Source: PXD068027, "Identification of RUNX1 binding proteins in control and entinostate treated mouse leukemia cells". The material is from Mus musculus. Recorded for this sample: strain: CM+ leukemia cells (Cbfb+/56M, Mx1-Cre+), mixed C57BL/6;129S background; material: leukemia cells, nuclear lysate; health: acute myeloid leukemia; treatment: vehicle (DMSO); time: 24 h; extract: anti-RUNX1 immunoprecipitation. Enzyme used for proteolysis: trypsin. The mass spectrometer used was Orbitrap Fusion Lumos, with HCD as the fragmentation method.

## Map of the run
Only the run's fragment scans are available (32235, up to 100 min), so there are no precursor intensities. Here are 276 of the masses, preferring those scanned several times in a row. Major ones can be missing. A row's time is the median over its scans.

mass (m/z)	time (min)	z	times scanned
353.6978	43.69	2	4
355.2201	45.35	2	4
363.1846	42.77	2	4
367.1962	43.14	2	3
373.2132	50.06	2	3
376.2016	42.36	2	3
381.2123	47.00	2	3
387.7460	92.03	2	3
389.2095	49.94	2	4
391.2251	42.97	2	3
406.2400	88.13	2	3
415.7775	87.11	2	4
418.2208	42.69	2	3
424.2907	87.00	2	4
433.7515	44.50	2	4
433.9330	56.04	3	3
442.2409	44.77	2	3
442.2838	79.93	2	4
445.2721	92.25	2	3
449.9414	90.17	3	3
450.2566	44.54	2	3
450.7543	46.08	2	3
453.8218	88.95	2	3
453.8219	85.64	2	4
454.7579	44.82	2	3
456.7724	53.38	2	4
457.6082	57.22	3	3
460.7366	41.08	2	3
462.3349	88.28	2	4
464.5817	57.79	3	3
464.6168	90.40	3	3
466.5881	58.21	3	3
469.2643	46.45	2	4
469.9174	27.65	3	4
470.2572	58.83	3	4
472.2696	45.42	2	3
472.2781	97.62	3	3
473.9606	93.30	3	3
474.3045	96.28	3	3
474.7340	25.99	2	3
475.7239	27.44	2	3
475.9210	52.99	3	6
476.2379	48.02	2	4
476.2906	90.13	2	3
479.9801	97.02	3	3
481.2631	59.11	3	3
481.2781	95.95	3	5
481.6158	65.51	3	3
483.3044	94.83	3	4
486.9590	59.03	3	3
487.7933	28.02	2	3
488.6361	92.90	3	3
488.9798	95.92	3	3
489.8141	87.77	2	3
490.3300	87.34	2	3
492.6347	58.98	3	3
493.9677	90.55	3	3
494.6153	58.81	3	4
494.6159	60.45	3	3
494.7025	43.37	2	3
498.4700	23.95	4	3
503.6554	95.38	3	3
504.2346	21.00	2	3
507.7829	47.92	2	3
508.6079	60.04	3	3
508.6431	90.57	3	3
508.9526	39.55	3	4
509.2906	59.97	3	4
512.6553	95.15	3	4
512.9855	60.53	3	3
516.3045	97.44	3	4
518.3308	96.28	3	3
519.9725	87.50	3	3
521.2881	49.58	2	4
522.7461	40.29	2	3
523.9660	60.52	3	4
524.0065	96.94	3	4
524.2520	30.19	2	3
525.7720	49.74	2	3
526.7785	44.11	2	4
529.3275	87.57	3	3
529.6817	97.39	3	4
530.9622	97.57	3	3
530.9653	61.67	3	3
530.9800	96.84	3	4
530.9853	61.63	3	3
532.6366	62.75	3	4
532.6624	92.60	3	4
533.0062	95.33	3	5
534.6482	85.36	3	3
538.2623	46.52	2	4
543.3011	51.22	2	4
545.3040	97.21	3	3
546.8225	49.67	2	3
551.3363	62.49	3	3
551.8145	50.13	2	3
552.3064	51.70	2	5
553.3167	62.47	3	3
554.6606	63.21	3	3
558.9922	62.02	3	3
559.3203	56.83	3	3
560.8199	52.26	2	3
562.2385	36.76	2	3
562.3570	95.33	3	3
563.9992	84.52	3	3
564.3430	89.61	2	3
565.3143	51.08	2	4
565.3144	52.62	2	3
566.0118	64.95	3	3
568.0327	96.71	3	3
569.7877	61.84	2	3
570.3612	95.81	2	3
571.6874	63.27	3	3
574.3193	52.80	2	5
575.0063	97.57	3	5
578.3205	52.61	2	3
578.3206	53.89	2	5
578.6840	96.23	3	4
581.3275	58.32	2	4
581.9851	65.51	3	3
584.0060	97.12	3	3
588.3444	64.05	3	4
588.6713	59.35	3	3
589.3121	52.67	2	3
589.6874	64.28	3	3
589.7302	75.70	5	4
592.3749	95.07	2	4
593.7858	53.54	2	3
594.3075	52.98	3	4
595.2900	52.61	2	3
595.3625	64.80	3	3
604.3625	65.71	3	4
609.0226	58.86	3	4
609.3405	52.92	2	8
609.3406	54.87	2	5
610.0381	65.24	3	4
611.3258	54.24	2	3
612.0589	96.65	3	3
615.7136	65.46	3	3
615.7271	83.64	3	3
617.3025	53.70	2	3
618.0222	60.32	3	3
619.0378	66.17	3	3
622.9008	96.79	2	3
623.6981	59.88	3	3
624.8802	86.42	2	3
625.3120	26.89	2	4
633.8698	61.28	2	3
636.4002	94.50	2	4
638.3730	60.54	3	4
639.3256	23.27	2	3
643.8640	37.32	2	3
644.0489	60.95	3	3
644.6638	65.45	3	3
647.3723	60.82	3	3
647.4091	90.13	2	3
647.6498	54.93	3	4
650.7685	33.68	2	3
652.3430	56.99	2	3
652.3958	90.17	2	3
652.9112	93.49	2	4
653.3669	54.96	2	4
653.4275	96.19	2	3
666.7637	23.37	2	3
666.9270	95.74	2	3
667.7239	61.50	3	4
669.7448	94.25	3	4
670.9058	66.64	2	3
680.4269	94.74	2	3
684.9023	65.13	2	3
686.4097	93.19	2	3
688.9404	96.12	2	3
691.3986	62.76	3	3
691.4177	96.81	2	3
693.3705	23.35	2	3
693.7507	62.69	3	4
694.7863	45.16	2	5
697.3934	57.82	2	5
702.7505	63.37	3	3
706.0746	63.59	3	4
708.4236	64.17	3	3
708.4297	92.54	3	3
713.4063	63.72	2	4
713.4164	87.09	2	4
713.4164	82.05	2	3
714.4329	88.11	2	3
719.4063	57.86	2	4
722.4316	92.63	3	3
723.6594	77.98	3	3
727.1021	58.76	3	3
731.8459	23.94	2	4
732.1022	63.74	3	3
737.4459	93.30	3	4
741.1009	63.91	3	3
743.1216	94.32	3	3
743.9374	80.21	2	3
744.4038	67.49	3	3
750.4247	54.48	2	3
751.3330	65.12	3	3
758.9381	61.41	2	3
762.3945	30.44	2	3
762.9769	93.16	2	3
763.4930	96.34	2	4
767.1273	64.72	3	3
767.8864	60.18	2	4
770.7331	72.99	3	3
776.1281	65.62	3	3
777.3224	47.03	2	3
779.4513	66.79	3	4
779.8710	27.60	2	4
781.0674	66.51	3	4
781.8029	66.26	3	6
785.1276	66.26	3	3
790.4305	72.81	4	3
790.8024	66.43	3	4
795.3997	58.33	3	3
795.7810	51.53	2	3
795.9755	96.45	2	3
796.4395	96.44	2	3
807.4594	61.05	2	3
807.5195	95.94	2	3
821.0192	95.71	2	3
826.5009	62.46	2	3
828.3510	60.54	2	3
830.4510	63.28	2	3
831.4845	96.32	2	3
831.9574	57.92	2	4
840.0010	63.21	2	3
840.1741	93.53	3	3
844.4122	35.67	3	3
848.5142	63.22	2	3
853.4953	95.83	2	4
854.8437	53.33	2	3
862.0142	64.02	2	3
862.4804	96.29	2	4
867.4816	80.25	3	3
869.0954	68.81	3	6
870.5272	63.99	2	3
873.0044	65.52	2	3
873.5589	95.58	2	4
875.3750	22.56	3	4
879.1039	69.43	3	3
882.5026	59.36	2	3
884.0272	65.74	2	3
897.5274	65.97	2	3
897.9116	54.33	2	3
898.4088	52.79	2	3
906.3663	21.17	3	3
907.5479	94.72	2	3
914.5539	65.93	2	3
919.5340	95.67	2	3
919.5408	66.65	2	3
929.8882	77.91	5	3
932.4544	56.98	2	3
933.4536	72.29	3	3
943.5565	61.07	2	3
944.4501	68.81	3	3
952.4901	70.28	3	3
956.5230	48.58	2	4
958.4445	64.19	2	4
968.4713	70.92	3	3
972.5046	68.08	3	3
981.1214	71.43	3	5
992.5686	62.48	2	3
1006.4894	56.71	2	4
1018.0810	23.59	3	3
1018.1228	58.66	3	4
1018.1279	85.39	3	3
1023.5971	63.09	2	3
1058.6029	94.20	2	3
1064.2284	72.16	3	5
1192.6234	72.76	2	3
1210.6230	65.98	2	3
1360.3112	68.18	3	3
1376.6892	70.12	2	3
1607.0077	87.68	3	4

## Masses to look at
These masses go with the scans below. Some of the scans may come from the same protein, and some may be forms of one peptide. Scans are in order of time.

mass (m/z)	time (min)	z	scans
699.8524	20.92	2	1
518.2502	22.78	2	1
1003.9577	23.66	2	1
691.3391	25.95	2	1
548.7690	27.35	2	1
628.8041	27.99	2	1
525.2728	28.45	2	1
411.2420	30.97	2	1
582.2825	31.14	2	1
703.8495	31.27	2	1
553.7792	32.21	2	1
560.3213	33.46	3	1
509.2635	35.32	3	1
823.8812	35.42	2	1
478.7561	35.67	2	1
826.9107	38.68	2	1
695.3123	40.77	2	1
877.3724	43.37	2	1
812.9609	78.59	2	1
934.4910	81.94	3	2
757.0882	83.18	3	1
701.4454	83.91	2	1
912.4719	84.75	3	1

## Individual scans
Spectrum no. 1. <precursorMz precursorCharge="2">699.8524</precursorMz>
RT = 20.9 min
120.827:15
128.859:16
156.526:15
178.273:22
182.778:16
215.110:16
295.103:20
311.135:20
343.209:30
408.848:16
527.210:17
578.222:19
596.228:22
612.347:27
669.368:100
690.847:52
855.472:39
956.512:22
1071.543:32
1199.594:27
Leading candidate: QAQDTSVGPATPAR
Certainty: firm, 99%
Assigned peaks:
m/z 311.135: b3-NH3
m/z 343.209: y3
m/z 527.210: b5-NH3
m/z 612.347: y6
m/z 669.368: y7
m/z 690.847: parent-H2O 2+
m/z 855.472: y9
m/z 956.512: y10
m/z 1071.543: y11
m/z 1199.594: y12

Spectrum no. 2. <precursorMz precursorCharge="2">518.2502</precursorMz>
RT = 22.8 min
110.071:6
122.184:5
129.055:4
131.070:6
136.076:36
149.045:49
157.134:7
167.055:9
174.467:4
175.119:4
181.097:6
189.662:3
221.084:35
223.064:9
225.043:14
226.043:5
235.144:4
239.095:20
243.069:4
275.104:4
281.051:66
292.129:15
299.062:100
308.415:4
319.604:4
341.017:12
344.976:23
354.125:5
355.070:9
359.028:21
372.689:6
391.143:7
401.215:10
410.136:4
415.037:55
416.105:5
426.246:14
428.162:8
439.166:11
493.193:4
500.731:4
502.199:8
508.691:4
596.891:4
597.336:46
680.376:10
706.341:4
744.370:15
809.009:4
Leading candidate: YQM[Oxidation]PVPER
Certainty: good, 95%
Assigned peaks:
m/z 136.076: imm Y
m/z 175.119: y1
m/z 275.104: b2-NH3
m/z 292.129: b2
m/z 372.689: y6 2+
m/z 401.215: y3
m/z 439.166: b3
m/z 597.336: y5
m/z 680.376: y6-CH4SO
m/z 744.370: y6

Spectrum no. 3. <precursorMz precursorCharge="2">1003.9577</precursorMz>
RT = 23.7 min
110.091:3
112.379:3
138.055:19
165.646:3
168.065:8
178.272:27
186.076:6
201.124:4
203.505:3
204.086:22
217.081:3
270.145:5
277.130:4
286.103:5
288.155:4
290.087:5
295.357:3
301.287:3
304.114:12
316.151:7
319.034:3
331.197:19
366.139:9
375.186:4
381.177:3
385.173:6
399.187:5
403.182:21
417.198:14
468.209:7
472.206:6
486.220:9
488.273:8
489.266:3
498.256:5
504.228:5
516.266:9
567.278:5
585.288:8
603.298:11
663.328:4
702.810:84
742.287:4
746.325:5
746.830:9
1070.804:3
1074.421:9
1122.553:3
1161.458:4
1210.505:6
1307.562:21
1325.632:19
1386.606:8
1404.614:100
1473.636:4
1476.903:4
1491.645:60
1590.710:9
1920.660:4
Leading candidate: ISSEVSPPSDETDSSSAPSK
Certainty: firm, 99%
Assigned peaks:
m/z 201.124: b2
m/z 217.081: internal-SE
m/z 270.145: b3-H2O
m/z 286.103: internal-SSE-H2O
m/z 288.155: b3
m/z 304.114: internal-SSE
m/z 316.151: internal-SEV
m/z 331.197: y3
m/z 399.187: b4-H2O
m/z 403.182: internal-SSEV
m/z 417.198: b4
m/z 488.273: a5
m/z 489.266: y5
m/z 498.256: b5-H2O
m/z 516.266: b5
m/z 585.288: b6-H2O
m/z 603.298: b6
m/z 663.328: y7
m/z 702.810: y14 2+
m/z 746.325: y15 2+
m/z 746.830: y15 2+ 13C
m/z 1210.505: y12
m/z 1307.562: y13
m/z 1386.606: y14-H2O
m/z 1404.614: y14
m/z 1473.636: y15-H2O
m/z 1491.645: y15
m/z 1590.710: y16

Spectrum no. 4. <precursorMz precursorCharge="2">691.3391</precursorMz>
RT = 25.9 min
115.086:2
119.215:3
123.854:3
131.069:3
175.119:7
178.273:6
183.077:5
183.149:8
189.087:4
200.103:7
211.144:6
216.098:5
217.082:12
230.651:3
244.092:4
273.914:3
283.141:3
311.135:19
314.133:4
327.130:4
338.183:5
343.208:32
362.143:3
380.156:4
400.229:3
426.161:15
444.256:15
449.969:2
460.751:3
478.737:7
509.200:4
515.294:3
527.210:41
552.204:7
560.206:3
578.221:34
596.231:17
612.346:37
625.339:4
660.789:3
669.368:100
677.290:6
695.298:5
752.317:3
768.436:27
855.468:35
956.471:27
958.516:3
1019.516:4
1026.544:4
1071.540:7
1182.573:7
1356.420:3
Relative to scan 1, this peptide measures about 17.03 Da lighter. The peaks in common include that scan's y3, y6, y7, y9 and y11.
Leading candidate: [Gln->pyro-Glu]-QAQDTSVGPATPAR
Certainty: firm, 99%
Assigned peaks:
m/z 175.119: y1
m/z 183.077: b2
m/z 189.087: internal-TS
m/z 200.103: internal-AQ
m/z 216.098: internal-QD-CO
m/z 217.082: internal-DT
m/z 244.092: internal-QD
m/z 283.141: a3
m/z 311.135: b3
m/z 343.208: y3
m/z 426.161: b4
m/z 444.256: y4
m/z 509.200: b5-H2O
m/z 515.294: y5
m/z 527.210: b5
m/z 596.231: b6-H2O
m/z 612.346: y6
m/z 669.368: y7
m/z 695.298: b7-H2O
m/z 752.317: b8-H2O
m/z 768.436: y8
m/z 855.468: y9
m/z 1071.540: y11
m/z 1182.573: y12-NH3

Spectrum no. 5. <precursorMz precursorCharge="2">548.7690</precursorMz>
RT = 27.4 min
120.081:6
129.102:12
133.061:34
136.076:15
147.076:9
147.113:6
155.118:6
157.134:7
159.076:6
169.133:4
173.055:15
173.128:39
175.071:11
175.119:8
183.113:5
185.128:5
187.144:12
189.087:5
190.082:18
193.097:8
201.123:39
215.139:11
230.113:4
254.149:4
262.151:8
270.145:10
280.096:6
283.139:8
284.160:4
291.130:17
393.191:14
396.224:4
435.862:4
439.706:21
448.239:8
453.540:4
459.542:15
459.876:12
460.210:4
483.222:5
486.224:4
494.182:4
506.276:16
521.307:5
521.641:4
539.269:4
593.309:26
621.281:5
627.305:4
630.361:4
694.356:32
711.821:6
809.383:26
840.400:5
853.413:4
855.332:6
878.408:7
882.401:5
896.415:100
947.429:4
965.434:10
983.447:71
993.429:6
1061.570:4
Leading candidate: LSSDTSLMSR
Certainty: firm, 99%
Assigned peaks:
m/z 147.076: internal-SS-CO
m/z 173.128: a2
m/z 175.071: internal-SS
m/z 175.119: y1
m/z 183.113: b2-H2O
m/z 189.087: internal-TS
m/z 201.123: b2
m/z 262.151: y2
m/z 270.145: b3-H2O
m/z 393.191: y3
m/z 439.706: y8-H2O 2+
m/z 483.222: y9-H2O 2+
m/z 486.224: b5-H2O
m/z 506.276: y4
m/z 593.309: y5
m/z 694.356: y6
m/z 809.383: y7
m/z 878.408: y8-H2O
m/z 896.415: y8
m/z 965.434: y9-H2O
m/z 983.447: y9

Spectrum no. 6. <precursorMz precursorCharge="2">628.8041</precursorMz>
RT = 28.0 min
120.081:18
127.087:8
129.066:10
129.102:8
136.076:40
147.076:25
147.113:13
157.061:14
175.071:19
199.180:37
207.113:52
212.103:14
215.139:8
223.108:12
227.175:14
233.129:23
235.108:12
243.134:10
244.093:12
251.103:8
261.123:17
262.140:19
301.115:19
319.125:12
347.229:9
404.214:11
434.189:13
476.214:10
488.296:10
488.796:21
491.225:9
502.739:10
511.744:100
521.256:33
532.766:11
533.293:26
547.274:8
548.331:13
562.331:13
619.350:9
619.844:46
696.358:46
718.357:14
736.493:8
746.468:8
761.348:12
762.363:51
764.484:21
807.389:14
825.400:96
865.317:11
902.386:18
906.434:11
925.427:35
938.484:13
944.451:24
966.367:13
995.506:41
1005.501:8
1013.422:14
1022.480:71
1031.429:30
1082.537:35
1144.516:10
Leading candidate: SSSGIEYGESLK
Certainty: firm, 99%
Assigned peaks:
m/z 129.102: y1-H2O
m/z 136.076: imm Y
m/z 147.076: a2
m/z 147.113: y1
m/z 157.061: b2-H2O
m/z 175.071: b2
m/z 244.093: b3-H2O
m/z 301.115: b4-H2O
m/z 319.125: b4
m/z 347.229: y3
m/z 532.766: y10-H2O 2+
m/z 533.293: y5
m/z 696.358: y6
m/z 807.389: y7-H2O
m/z 825.400: y7
m/z 938.484: y8
m/z 995.506: y9
m/z 1082.537: y10

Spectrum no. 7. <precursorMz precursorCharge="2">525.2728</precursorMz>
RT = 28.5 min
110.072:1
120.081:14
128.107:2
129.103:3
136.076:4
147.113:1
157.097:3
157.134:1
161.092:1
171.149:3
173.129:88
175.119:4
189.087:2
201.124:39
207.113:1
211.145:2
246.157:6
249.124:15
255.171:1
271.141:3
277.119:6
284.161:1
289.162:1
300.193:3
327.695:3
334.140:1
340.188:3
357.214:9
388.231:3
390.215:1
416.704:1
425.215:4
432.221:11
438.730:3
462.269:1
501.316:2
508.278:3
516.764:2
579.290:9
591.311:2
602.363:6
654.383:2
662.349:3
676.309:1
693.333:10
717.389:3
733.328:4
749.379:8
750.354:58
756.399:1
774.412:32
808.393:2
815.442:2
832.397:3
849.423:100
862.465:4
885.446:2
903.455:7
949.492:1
Leading candidate: TVVGNFGEAR
Certainty: firm, 99%
Assigned peaks:
m/z 120.081: imm F
m/z 129.103: internal-VG-CO
m/z 157.097: internal-VG
m/z 173.129: a2
m/z 175.119: y1
m/z 201.124: b2
m/z 246.157: y2
m/z 271.141: internal-VGN
m/z 300.193: b3
m/z 357.214: b4
m/z 416.704: y8-NH3 2+
m/z 425.215: y8 2+
m/z 432.221: y4
m/z 516.764: parent-NH3 2+
m/z 579.290: y5
m/z 676.309: y6-NH3
m/z 693.333: y6
m/z 733.328: y7-NH3
m/z 750.354: y7
m/z 832.397: y8-NH3
m/z 849.423: y8
Looks chimeric with: FEGDTLVNR, charge 2, m/z 525.76; its peaks: b2 277.119, y2 289.162, b3 334.140, y3 388.231, y4 501.316, y5 602.363, y6 717.389, y7 774.412, y8 903.455

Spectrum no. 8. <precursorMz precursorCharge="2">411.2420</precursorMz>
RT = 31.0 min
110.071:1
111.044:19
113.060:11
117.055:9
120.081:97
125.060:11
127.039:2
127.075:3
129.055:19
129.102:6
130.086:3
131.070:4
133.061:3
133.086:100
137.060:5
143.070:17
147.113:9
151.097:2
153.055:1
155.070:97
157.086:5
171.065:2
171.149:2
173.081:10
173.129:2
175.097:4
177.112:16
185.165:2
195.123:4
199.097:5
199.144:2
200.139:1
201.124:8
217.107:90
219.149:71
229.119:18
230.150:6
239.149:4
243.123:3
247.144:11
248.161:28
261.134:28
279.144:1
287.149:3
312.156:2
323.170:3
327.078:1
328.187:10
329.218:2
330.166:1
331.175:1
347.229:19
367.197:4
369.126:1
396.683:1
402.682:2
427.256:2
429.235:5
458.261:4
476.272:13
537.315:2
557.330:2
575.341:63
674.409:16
Leading candidate: FVVEVTK
Certainty: firm, 99%
Assigned peaks:
m/z 120.081: imm F
m/z 129.102: y1-H2O
m/z 130.086: y1-NH3
m/z 147.113: y1
m/z 219.149: a2
m/z 230.150: y2-H2O
m/z 247.144: b2
m/z 248.161: y2
m/z 312.156: internal-EVT-H2O
m/z 328.187: internal-VVE
m/z 329.218: y3-H2O
m/z 330.166: internal-EVT
m/z 347.229: y3
m/z 427.256: internal-VVEV
m/z 429.235: internal-VEVT
m/z 458.261: y4-H2O
m/z 476.272: y4
m/z 557.330: y5-H2O
m/z 575.341: y5
m/z 674.409: y6

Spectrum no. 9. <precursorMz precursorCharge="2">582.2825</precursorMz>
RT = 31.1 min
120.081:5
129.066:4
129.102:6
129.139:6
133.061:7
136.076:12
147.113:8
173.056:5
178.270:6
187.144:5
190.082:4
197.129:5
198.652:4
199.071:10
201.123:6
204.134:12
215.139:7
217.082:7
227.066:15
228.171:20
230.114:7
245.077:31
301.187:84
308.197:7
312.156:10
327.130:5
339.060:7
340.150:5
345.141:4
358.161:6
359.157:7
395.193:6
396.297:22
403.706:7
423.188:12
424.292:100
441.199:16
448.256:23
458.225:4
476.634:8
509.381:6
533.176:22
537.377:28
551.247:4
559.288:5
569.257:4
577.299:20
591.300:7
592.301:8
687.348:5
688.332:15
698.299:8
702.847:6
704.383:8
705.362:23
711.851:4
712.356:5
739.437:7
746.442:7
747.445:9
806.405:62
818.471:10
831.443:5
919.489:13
Leading candidate: EDITQEFPGK
Certainty: firm, 99%
Assigned peaks:
m/z 120.081: imm F
m/z 129.102: y1-H2O
m/z 147.113: y1
m/z 187.144: internal-IT-CO
m/z 197.129: internal-IT-H2O
m/z 204.134: y2
m/z 215.139: internal-IT
m/z 217.082: a2
m/z 227.066: b2-H2O
m/z 230.114: internal-TQ
m/z 245.077: b2
m/z 301.187: y3
m/z 340.150: b3-H2O
m/z 358.161: b3
m/z 359.157: internal-TQE
m/z 395.193: y7-NH3 2+
m/z 403.706: y7 2+
m/z 441.199: b4-H2O
m/z 448.256: y4
m/z 559.288: y5-H2O
m/z 569.257: b5-H2O
m/z 577.299: y5
m/z 687.348: y6-H2O
m/z 688.332: y6-NH3
m/z 698.299: b6-H2O
m/z 705.362: y6
m/z 806.405: y7
m/z 919.489: y8
Looks chimeric with: DTQLITVDEK, charge 2, m/z 581.30; its peaks: b3 345.141, b4 458.225, y5 591.300, y6 704.383

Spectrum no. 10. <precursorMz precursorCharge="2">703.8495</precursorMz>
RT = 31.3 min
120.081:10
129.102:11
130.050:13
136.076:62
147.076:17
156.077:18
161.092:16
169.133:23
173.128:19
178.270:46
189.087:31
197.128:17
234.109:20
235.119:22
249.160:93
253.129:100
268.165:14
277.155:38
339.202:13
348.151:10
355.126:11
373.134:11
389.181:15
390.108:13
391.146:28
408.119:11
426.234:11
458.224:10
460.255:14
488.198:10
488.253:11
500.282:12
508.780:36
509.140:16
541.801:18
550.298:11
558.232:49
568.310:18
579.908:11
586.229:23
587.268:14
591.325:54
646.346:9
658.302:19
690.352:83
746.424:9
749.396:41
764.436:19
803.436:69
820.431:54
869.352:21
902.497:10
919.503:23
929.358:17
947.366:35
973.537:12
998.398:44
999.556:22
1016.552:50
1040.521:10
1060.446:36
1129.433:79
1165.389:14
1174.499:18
Leading candidate: TSSDPVAGTPQIPH
Certainty: firm, 99%
Assigned peaks:
m/z 156.077: y1
m/z 161.092: a2
m/z 189.087: b2
m/z 235.119: y2-H2O
m/z 253.129: y2
m/z 268.165: internal-PVA
m/z 339.202: internal-PQI
m/z 373.134: b4-H2O
m/z 391.146: b4
m/z 426.234: internal-PVAGT
m/z 460.255: y9 2+
m/z 488.198: b5
m/z 508.780: y10 2+
m/z 587.268: b6
m/z 591.325: y5
m/z 658.302: b7
m/z 749.396: y7
m/z 820.431: y8
m/z 919.503: y9
m/z 1016.552: y10

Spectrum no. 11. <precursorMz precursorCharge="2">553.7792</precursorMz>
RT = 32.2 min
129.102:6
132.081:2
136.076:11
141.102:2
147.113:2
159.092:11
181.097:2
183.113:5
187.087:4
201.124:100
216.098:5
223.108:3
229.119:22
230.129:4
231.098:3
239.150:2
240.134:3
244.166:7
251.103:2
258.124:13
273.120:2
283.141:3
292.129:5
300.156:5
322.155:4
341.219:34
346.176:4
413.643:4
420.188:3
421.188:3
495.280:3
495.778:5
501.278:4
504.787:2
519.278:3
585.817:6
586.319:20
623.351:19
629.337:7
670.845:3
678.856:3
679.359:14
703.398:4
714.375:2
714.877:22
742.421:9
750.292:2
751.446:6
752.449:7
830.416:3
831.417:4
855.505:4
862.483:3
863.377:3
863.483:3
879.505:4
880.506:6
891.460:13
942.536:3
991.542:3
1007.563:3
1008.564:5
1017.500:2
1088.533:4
Leading candidate: SQGMALSLGDK
Certainty: good, 90%
Assigned peaks:
m/z 129.102: y1-H2O
m/z 147.113: y1
m/z 216.098: b2
m/z 273.120: b3
m/z 519.278: y5
m/z 703.398: y7
m/z 891.460: y9

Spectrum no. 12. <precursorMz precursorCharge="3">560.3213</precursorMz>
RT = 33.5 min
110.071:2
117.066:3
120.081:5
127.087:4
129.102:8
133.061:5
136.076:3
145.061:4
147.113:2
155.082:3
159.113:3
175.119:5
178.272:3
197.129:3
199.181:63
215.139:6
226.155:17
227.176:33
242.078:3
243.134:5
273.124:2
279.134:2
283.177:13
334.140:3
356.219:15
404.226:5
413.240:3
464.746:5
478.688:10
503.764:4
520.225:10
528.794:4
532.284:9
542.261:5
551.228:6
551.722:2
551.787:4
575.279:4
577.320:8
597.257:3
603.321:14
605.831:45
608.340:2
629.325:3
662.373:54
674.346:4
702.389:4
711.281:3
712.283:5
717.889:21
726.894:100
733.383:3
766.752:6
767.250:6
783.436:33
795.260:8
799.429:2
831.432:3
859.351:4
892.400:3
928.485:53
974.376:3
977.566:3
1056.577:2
Leading candidate: LLELGPKPEVAQQTR
Certainty: firm, 99%
Assigned peaks:
m/z 127.087: internal-GP-CO
m/z 155.082: internal-GP
m/z 175.119: y1
m/z 199.181: a2
m/z 215.139: internal-LE-CO
m/z 226.155: internal-PK
m/z 227.176: b2
m/z 243.134: internal-LE
m/z 283.177: internal-GPK
m/z 356.219: b3
m/z 404.226: y3
m/z 413.240: internal-LELG
m/z 464.746: y8 2+
m/z 528.794: y9 2+
m/z 532.284: y4
m/z 577.320: y10 2+
m/z 603.321: y5
m/z 605.831: y11 2+
m/z 662.373: y12 2+
m/z 702.389: y6
m/z 717.889: y13-H2O 2+
m/z 726.894: y13 2+
m/z 783.436: y14 2+
m/z 831.432: y7
m/z 928.485: y8
m/z 977.566: b9
m/z 1056.577: y9

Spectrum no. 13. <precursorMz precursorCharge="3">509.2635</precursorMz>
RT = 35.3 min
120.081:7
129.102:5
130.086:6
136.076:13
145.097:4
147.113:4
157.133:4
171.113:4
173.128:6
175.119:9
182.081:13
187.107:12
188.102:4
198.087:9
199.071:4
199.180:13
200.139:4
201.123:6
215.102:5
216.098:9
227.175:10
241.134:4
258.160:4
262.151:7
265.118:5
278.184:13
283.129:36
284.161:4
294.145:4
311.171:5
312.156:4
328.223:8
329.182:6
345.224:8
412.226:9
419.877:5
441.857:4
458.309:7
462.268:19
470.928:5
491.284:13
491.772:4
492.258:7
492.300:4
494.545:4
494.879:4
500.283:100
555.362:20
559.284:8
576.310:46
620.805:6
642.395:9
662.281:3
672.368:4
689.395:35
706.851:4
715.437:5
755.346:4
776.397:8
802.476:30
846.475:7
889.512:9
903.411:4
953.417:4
Leading candidate: IAGHFNDESPLGLR
Certainty: good, 90%
Assigned peaks:
m/z 120.081: imm F
m/z 157.133: a2
m/z 175.119: y1
m/z 278.184: y5 2+
m/z 345.224: y3
m/z 458.309: y4
m/z 555.362: y5
m/z 642.395: y6
m/z 706.851: y13 2+
m/z 755.346: b7
m/z 953.417: b9-H2O

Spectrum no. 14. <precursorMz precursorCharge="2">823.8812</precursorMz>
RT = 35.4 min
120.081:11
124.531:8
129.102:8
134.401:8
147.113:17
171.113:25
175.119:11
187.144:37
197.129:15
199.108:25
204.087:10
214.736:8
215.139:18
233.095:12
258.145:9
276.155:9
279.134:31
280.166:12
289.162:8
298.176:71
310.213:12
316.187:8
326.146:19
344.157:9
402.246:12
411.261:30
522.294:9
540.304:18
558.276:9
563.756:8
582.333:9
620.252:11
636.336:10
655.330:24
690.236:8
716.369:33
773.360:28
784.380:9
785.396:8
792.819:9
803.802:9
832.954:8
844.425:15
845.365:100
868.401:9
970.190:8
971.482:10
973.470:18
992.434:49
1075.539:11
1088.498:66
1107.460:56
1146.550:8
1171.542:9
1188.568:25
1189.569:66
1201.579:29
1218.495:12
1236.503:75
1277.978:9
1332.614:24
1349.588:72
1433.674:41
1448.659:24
Leading candidate: TPVLEDFPQNDDEK
Certainty: firm, 99%
Assigned peaks:
m/z 120.081: imm F
m/z 129.102: y1-H2O
m/z 147.113: y1
m/z 171.113: a2
m/z 197.129: internal-PV
m/z 199.108: b2
m/z 258.145: y2-H2O
m/z 276.155: y2
m/z 280.166: b3-H2O
m/z 298.176: b3
m/z 310.213: internal-PVL
m/z 411.261: b4
m/z 522.294: b5-H2O
m/z 540.304: b5
m/z 620.252: y5
m/z 655.330: b6
m/z 773.360: y13 2+
m/z 845.365: y7
m/z 992.434: y8
m/z 1107.460: y9
m/z 1218.495: y10-H2O
m/z 1236.503: y10
m/z 1349.588: y11
m/z 1448.659: y12

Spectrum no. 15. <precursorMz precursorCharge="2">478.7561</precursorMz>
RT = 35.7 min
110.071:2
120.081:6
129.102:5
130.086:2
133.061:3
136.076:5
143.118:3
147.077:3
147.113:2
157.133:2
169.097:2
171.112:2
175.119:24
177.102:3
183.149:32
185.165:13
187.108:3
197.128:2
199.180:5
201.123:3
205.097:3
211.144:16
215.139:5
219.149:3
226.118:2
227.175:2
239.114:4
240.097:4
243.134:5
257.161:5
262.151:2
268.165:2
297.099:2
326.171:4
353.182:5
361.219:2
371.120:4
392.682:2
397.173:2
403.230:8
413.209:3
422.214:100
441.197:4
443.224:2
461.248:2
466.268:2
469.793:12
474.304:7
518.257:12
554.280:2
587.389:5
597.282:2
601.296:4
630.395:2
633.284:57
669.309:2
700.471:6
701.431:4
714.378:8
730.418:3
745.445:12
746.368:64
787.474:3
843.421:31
Leading candidate: LPLDDLDR
Certainty: firm, 99%
Assigned peaks:
m/z 175.119: y1
m/z 183.149: a2
m/z 211.144: b2
m/z 326.171: internal-PLD
m/z 403.230: y3
m/z 413.209: y7-H2O 2+
m/z 422.214: y7 2+
m/z 441.197: internal-PLDD
m/z 518.257: y4
m/z 554.280: b5
m/z 633.284: y5
m/z 669.309: internal-PLDDLD
m/z 746.368: y6
m/z 843.421: y7

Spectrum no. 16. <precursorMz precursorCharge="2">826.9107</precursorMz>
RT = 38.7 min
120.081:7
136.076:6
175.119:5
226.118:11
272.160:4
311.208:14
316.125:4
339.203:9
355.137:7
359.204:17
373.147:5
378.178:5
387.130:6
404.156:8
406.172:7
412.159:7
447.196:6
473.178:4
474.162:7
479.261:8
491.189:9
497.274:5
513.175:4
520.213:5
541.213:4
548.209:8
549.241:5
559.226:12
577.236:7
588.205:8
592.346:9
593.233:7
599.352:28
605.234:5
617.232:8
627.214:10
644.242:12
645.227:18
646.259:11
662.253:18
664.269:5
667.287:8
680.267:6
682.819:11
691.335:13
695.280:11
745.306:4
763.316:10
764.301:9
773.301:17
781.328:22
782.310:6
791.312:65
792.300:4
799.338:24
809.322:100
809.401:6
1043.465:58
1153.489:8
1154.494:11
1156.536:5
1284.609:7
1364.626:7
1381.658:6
Leading candidate: LGTPGAIPDLEDDPSR
Certainty: good, 90%
Assigned peaks:
m/z 175.119: y1
m/z 226.118: internal-PGA
m/z 272.160: b3
m/z 339.203: internal-PGAI
m/z 359.204: y3
m/z 479.261: b6-H2O
m/z 497.274: b6
m/z 592.346: b7-H2O
m/z 682.819: y13-NH3 2+
m/z 691.335: y13 2+
m/z 1043.465: y9
m/z 1284.609: y12
m/z 1364.626: y13-NH3
m/z 1381.658: y13

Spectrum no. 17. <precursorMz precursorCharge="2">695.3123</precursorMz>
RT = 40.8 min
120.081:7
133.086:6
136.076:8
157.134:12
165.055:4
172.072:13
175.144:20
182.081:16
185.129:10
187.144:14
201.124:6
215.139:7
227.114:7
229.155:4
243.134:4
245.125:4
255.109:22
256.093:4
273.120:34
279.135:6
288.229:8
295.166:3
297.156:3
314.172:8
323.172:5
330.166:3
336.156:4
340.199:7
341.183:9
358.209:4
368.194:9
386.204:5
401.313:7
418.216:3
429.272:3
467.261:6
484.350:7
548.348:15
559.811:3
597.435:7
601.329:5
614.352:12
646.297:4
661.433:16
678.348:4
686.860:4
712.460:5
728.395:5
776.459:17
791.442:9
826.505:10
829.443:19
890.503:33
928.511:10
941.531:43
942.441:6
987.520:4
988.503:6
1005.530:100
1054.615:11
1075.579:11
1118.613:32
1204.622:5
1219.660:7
Leading candidate: ASNLENSTYDLY
Certainty: fair, 80%
Assigned peaks:
m/z 136.076: imm Y
m/z 182.081: y1
m/z 245.125: a3
m/z 255.109: b3-H2O
m/z 256.093: b3-NH3
m/z 273.120: b3
m/z 295.166: y2
m/z 358.209: a4
m/z 368.194: b4-H2O
m/z 386.204: b4

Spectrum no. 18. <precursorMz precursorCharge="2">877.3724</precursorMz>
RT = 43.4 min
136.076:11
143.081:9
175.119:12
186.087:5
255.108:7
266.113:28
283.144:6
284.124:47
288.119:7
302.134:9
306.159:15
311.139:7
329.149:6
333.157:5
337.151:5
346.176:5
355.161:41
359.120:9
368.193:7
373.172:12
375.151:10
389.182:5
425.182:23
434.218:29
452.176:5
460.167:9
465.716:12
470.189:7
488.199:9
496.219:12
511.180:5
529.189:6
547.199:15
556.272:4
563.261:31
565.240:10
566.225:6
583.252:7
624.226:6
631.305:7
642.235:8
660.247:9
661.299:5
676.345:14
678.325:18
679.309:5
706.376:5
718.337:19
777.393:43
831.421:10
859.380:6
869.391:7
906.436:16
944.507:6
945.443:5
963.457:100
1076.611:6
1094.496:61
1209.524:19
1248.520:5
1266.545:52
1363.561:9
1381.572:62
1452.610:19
Leading candidate: [Acetyl]-ASTADGDMGETLEQMR
Certainty: firm, 99%
Assigned peaks:
m/z 175.119: y1
m/z 284.124: b3-H2O
m/z 288.119: internal-TAD
m/z 302.134: b3
m/z 306.159: y2
m/z 355.161: b4-H2O
m/z 359.120: internal-ADGD
m/z 373.172: b4
m/z 375.151: internal-STAD
m/z 434.218: y3
m/z 470.189: b5-H2O
m/z 488.199: b5
m/z 563.261: y4
m/z 642.235: b7-H2O
m/z 660.247: b7
m/z 676.345: y5
m/z 777.393: y6
m/z 906.436: y7
m/z 945.443: y8-H2O
m/z 963.457: y8
m/z 1094.496: y9
m/z 1209.524: y10
m/z 1266.545: y11
m/z 1363.561: y12-H2O
m/z 1381.572: y12
m/z 1452.610: y13

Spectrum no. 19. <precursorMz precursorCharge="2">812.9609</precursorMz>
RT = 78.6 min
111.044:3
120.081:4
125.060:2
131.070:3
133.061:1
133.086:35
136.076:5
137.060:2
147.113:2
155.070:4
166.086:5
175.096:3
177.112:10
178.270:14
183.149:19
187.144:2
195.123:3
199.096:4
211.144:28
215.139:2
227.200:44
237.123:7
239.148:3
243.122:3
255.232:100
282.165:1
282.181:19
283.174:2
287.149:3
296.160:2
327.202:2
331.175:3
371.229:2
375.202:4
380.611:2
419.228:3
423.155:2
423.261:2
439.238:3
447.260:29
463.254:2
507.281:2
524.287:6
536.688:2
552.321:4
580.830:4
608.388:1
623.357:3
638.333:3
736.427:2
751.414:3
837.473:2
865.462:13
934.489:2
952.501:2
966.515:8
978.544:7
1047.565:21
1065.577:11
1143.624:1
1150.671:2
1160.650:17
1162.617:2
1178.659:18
Leading candidate: LPPLMAQNLSIPLAF
Certainty: firm, 99%
Assigned peaks:
m/z 120.081: imm F
m/z 166.086: y1
m/z 183.149: a2
m/z 211.144: b2
m/z 237.123: y2
m/z 282.181: internal-PLA
m/z 439.238: internal-PPLM
m/z 447.260: y4
m/z 552.321: b5
m/z 623.357: b6
m/z 638.333: internal-PPLMAQ
m/z 751.414: b7
m/z 865.462: b8
m/z 978.544: b9
m/z 1047.565: b10-H2O
m/z 1065.577: b10
m/z 1150.671: a11
m/z 1160.650: b11-H2O
m/z 1178.659: b11

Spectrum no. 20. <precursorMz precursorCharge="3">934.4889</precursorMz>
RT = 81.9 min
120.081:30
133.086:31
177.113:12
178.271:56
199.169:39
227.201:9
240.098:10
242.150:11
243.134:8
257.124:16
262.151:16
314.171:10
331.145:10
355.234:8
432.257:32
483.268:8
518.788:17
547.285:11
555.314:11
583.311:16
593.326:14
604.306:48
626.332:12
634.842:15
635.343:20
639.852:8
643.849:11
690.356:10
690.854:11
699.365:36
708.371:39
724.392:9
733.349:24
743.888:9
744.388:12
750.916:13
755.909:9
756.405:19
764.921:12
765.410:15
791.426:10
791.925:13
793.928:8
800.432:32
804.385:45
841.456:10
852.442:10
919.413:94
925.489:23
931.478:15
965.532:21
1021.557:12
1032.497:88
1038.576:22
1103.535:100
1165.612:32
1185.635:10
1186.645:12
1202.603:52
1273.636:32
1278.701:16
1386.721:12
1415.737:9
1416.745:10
Leading candidate: QQHFLTGLLFTELAVALDAEGDGISR
Certainty: firm, 99%
Assigned peaks:
m/z 120.081: imm F
m/z 240.098: b2-NH3
m/z 242.150: internal-AVA
m/z 243.134: internal-EL
m/z 257.124: b2
m/z 262.151: y2
m/z 314.171: internal-ELA
m/z 355.234: internal-LAVA
m/z 432.257: y4
m/z 547.285: y5
m/z 593.326: b10 2+
m/z 604.306: y6
m/z 634.842: b11-H2O 2+
m/z 635.343: b11-H2O 2+ 13C
m/z 643.849: b11 2+
m/z 699.365: b12-H2O 2+
m/z 708.371: b12 2+
m/z 733.349: y7
m/z 755.909: b13-H2O 2+
m/z 756.405: b13-NH3 2+
m/z 791.426: b14-H2O 2+
m/z 791.925: b14-NH3 2+
m/z 800.432: b14 2+
m/z 804.385: y8
m/z 841.456: b15-NH3 2+
m/z 919.413: y9
m/z 925.489: b8
m/z 1021.557: b9-NH3
m/z 1032.497: y10
m/z 1038.576: b9
m/z 1103.535: y11
m/z 1185.635: b10
m/z 1186.645: b10 13C
m/z 1202.603: y12
m/z 1273.636: y13
m/z 1386.721: y14
m/z 1415.737: b12
m/z 1416.745: b12 13C

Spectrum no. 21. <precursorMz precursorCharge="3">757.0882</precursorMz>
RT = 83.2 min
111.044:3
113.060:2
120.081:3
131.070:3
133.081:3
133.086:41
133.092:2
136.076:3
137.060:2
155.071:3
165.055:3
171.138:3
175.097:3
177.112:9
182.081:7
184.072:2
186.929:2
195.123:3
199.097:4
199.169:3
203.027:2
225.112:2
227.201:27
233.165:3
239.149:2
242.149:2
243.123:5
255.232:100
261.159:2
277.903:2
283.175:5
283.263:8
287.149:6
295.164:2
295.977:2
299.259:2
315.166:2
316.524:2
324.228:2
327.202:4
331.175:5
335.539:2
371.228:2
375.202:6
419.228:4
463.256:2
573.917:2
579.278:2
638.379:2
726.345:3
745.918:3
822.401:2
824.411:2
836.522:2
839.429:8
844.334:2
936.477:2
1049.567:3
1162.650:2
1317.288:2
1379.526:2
Leading candidate: LFYTSNIPIILQSALVSNLY
Certainty: good, 90%
Assigned peaks:
m/z 120.081: imm F
m/z 136.076: imm Y
m/z 182.081: y1
m/z 233.165: a2
m/z 261.159: b2
m/z 295.164: y2
m/z 726.345: b6
m/z 822.401: b7-NH3
m/z 839.429: b7
m/z 936.477: b8
m/z 1049.567: b9
m/z 1162.650: b10

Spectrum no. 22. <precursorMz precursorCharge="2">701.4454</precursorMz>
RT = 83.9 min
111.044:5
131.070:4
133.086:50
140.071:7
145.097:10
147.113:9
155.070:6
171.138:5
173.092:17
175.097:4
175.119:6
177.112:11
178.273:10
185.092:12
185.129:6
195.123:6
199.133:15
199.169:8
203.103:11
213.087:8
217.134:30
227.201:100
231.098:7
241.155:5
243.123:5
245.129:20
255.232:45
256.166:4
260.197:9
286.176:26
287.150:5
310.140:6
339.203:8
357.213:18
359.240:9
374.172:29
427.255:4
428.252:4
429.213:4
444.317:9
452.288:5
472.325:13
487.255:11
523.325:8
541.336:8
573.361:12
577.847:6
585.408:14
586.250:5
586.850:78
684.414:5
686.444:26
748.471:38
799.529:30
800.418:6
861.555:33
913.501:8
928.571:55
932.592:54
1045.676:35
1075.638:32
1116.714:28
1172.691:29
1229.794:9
Leading candidate: TALALALYLLALR
Certainty: firm, 99%
Assigned peaks:
m/z 145.097: a2
m/z 173.092: b2
m/z 175.119: y1
m/z 256.166: internal-ALA
m/z 286.176: b3
m/z 339.203: b4-H2O
m/z 357.213: b4
m/z 359.240: y3
m/z 452.288: b5-H2O
m/z 472.325: y4
m/z 523.325: b6-H2O
m/z 541.336: b6
m/z 585.408: y5
m/z 748.471: y6
m/z 861.555: y7
m/z 932.592: y8
m/z 1045.676: y9
m/z 1116.714: y10
m/z 1229.794: y11
Looks chimeric with: ETPFELIEALLK, charge 2, m/z 701.90; its peaks: y1 147.113, b2 231.098, y2 260.197, y4 444.317, y5 573.361, y6 686.444, y7 799.529, y8 928.571, y9 1075.638, y10 1172.691

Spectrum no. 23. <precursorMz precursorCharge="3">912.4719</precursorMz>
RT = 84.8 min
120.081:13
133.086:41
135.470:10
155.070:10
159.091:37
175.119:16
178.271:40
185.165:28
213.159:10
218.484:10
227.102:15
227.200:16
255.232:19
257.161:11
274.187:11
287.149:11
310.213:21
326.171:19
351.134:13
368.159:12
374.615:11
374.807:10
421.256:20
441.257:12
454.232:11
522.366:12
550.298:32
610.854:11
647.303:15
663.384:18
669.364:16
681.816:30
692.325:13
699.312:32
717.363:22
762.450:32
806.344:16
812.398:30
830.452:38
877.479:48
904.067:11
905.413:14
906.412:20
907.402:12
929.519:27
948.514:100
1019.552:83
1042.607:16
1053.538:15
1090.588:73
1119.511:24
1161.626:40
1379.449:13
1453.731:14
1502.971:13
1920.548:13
Leading candidate: VIPVLMEFLSDSNEAAAADVLEFVR
Certainty: firm, 99%
Assigned peaks:
m/z 120.081: imm F
m/z 175.119: y1
m/z 185.165: a2
m/z 213.159: b2
m/z 257.161: y2-NH3
m/z 274.187: y2
m/z 310.213: b3
m/z 421.256: y3
m/z 522.366: b5
m/z 550.298: y4
m/z 663.384: y5
m/z 717.363: internal-PVLMEF
m/z 762.450: y6
m/z 877.479: y7
m/z 929.519: b8
m/z 948.514: y8
m/z 1019.552: y9
m/z 1042.607: b9
m/z 1090.588: y10
m/z 1161.626: y11

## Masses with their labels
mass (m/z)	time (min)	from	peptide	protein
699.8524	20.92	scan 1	QAQDTSVGPATPAR	Ripk3
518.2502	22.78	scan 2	YQM[Oxidation]PVPER	Il1rl1
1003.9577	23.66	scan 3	ISSEVSPPSDETDSSSAPSK	Eif4g2
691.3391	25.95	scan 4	[Gln->pyro-Glu]-QAQDTSVGPATPAR	Ripk3
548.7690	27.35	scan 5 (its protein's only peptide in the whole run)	LSSDTSLMSR	Tap2 (rests on one peptide)
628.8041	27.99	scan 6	SSSGIEYGESLK	Nup153
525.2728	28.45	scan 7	TVVGNFGEAR	Il1rl1
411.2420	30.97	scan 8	FVVEVTK	C1qbp
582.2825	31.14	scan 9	EDITQEFPGK	Eif4g2
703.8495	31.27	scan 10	TSSDPVAGTPQIPH	Ripk3
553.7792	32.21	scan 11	SQGMALSLGDK	Copb1
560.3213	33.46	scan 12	LLELGPKPEVAQQTR	Copa
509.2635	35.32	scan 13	IAGHFNDESPLGLR	Arhgef2
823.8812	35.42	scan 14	TPVLEDFPQNDDEK	Ncaph
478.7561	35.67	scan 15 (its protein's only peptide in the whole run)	LPLDDLDR	Nup107 (rests on one peptide)
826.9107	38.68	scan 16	LGTPGAIPDLEDDPSR	Clasp2 (or a close relative)
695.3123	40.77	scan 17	ASNLENSTYDLY (uncertain)	Copa, if the peptide is right
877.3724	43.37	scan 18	[Acetyl]-ASTADGDMGETLEQMR	Lpcat3
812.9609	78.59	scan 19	LPPLMAQNLSIPLAF	Ncaph
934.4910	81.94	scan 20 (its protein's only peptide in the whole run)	QQHFLTGLLFTELAVALDAEGDGISR	Dock8 (rests on one peptide)
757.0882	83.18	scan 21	LFYTSNIPIILQSALVSNLY	Sec61a1 (or a close relative)
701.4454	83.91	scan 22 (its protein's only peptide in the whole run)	TALALALYLLALR	Ermp1 (rests on one peptide)
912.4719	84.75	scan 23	VIPVLMEFLSDSNEAAAADVLEFVR	Copb1

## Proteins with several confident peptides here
- Scans 1, 4 and 10: 2 peptides of Receptor-interacting serine/threonine-protein kinase 3 (Ripk3, Q9QZL0). These scans cover residues 364-391 of its 486 residues.
- Scans 2 and 7: 2 peptides of Interleukin-1 receptor-like 1 (Il1rl1, P14719). These scans cover residues 261-270 and 538-545 of its 567 residues.
- Scans 3 and 9: 2 peptides of Eukaryotic translation initiation factor 4 gamma 2 (Eif4g2, Q62448). These scans cover residues 779-798 and 870-879 of its 906 residues.
- Scans 11 and 23: 2 peptides of Coatomer subunit beta (Copb1, Q9JIF7). These scans cover residues 401-425 and 933-943 of its 953 residues.
- Scans 14 and 19: 2 peptides of Condensin complex subunit 2 (Ncaph, Q8C156). These scans cover residues 46-59 and 688-702 of its 731 residues.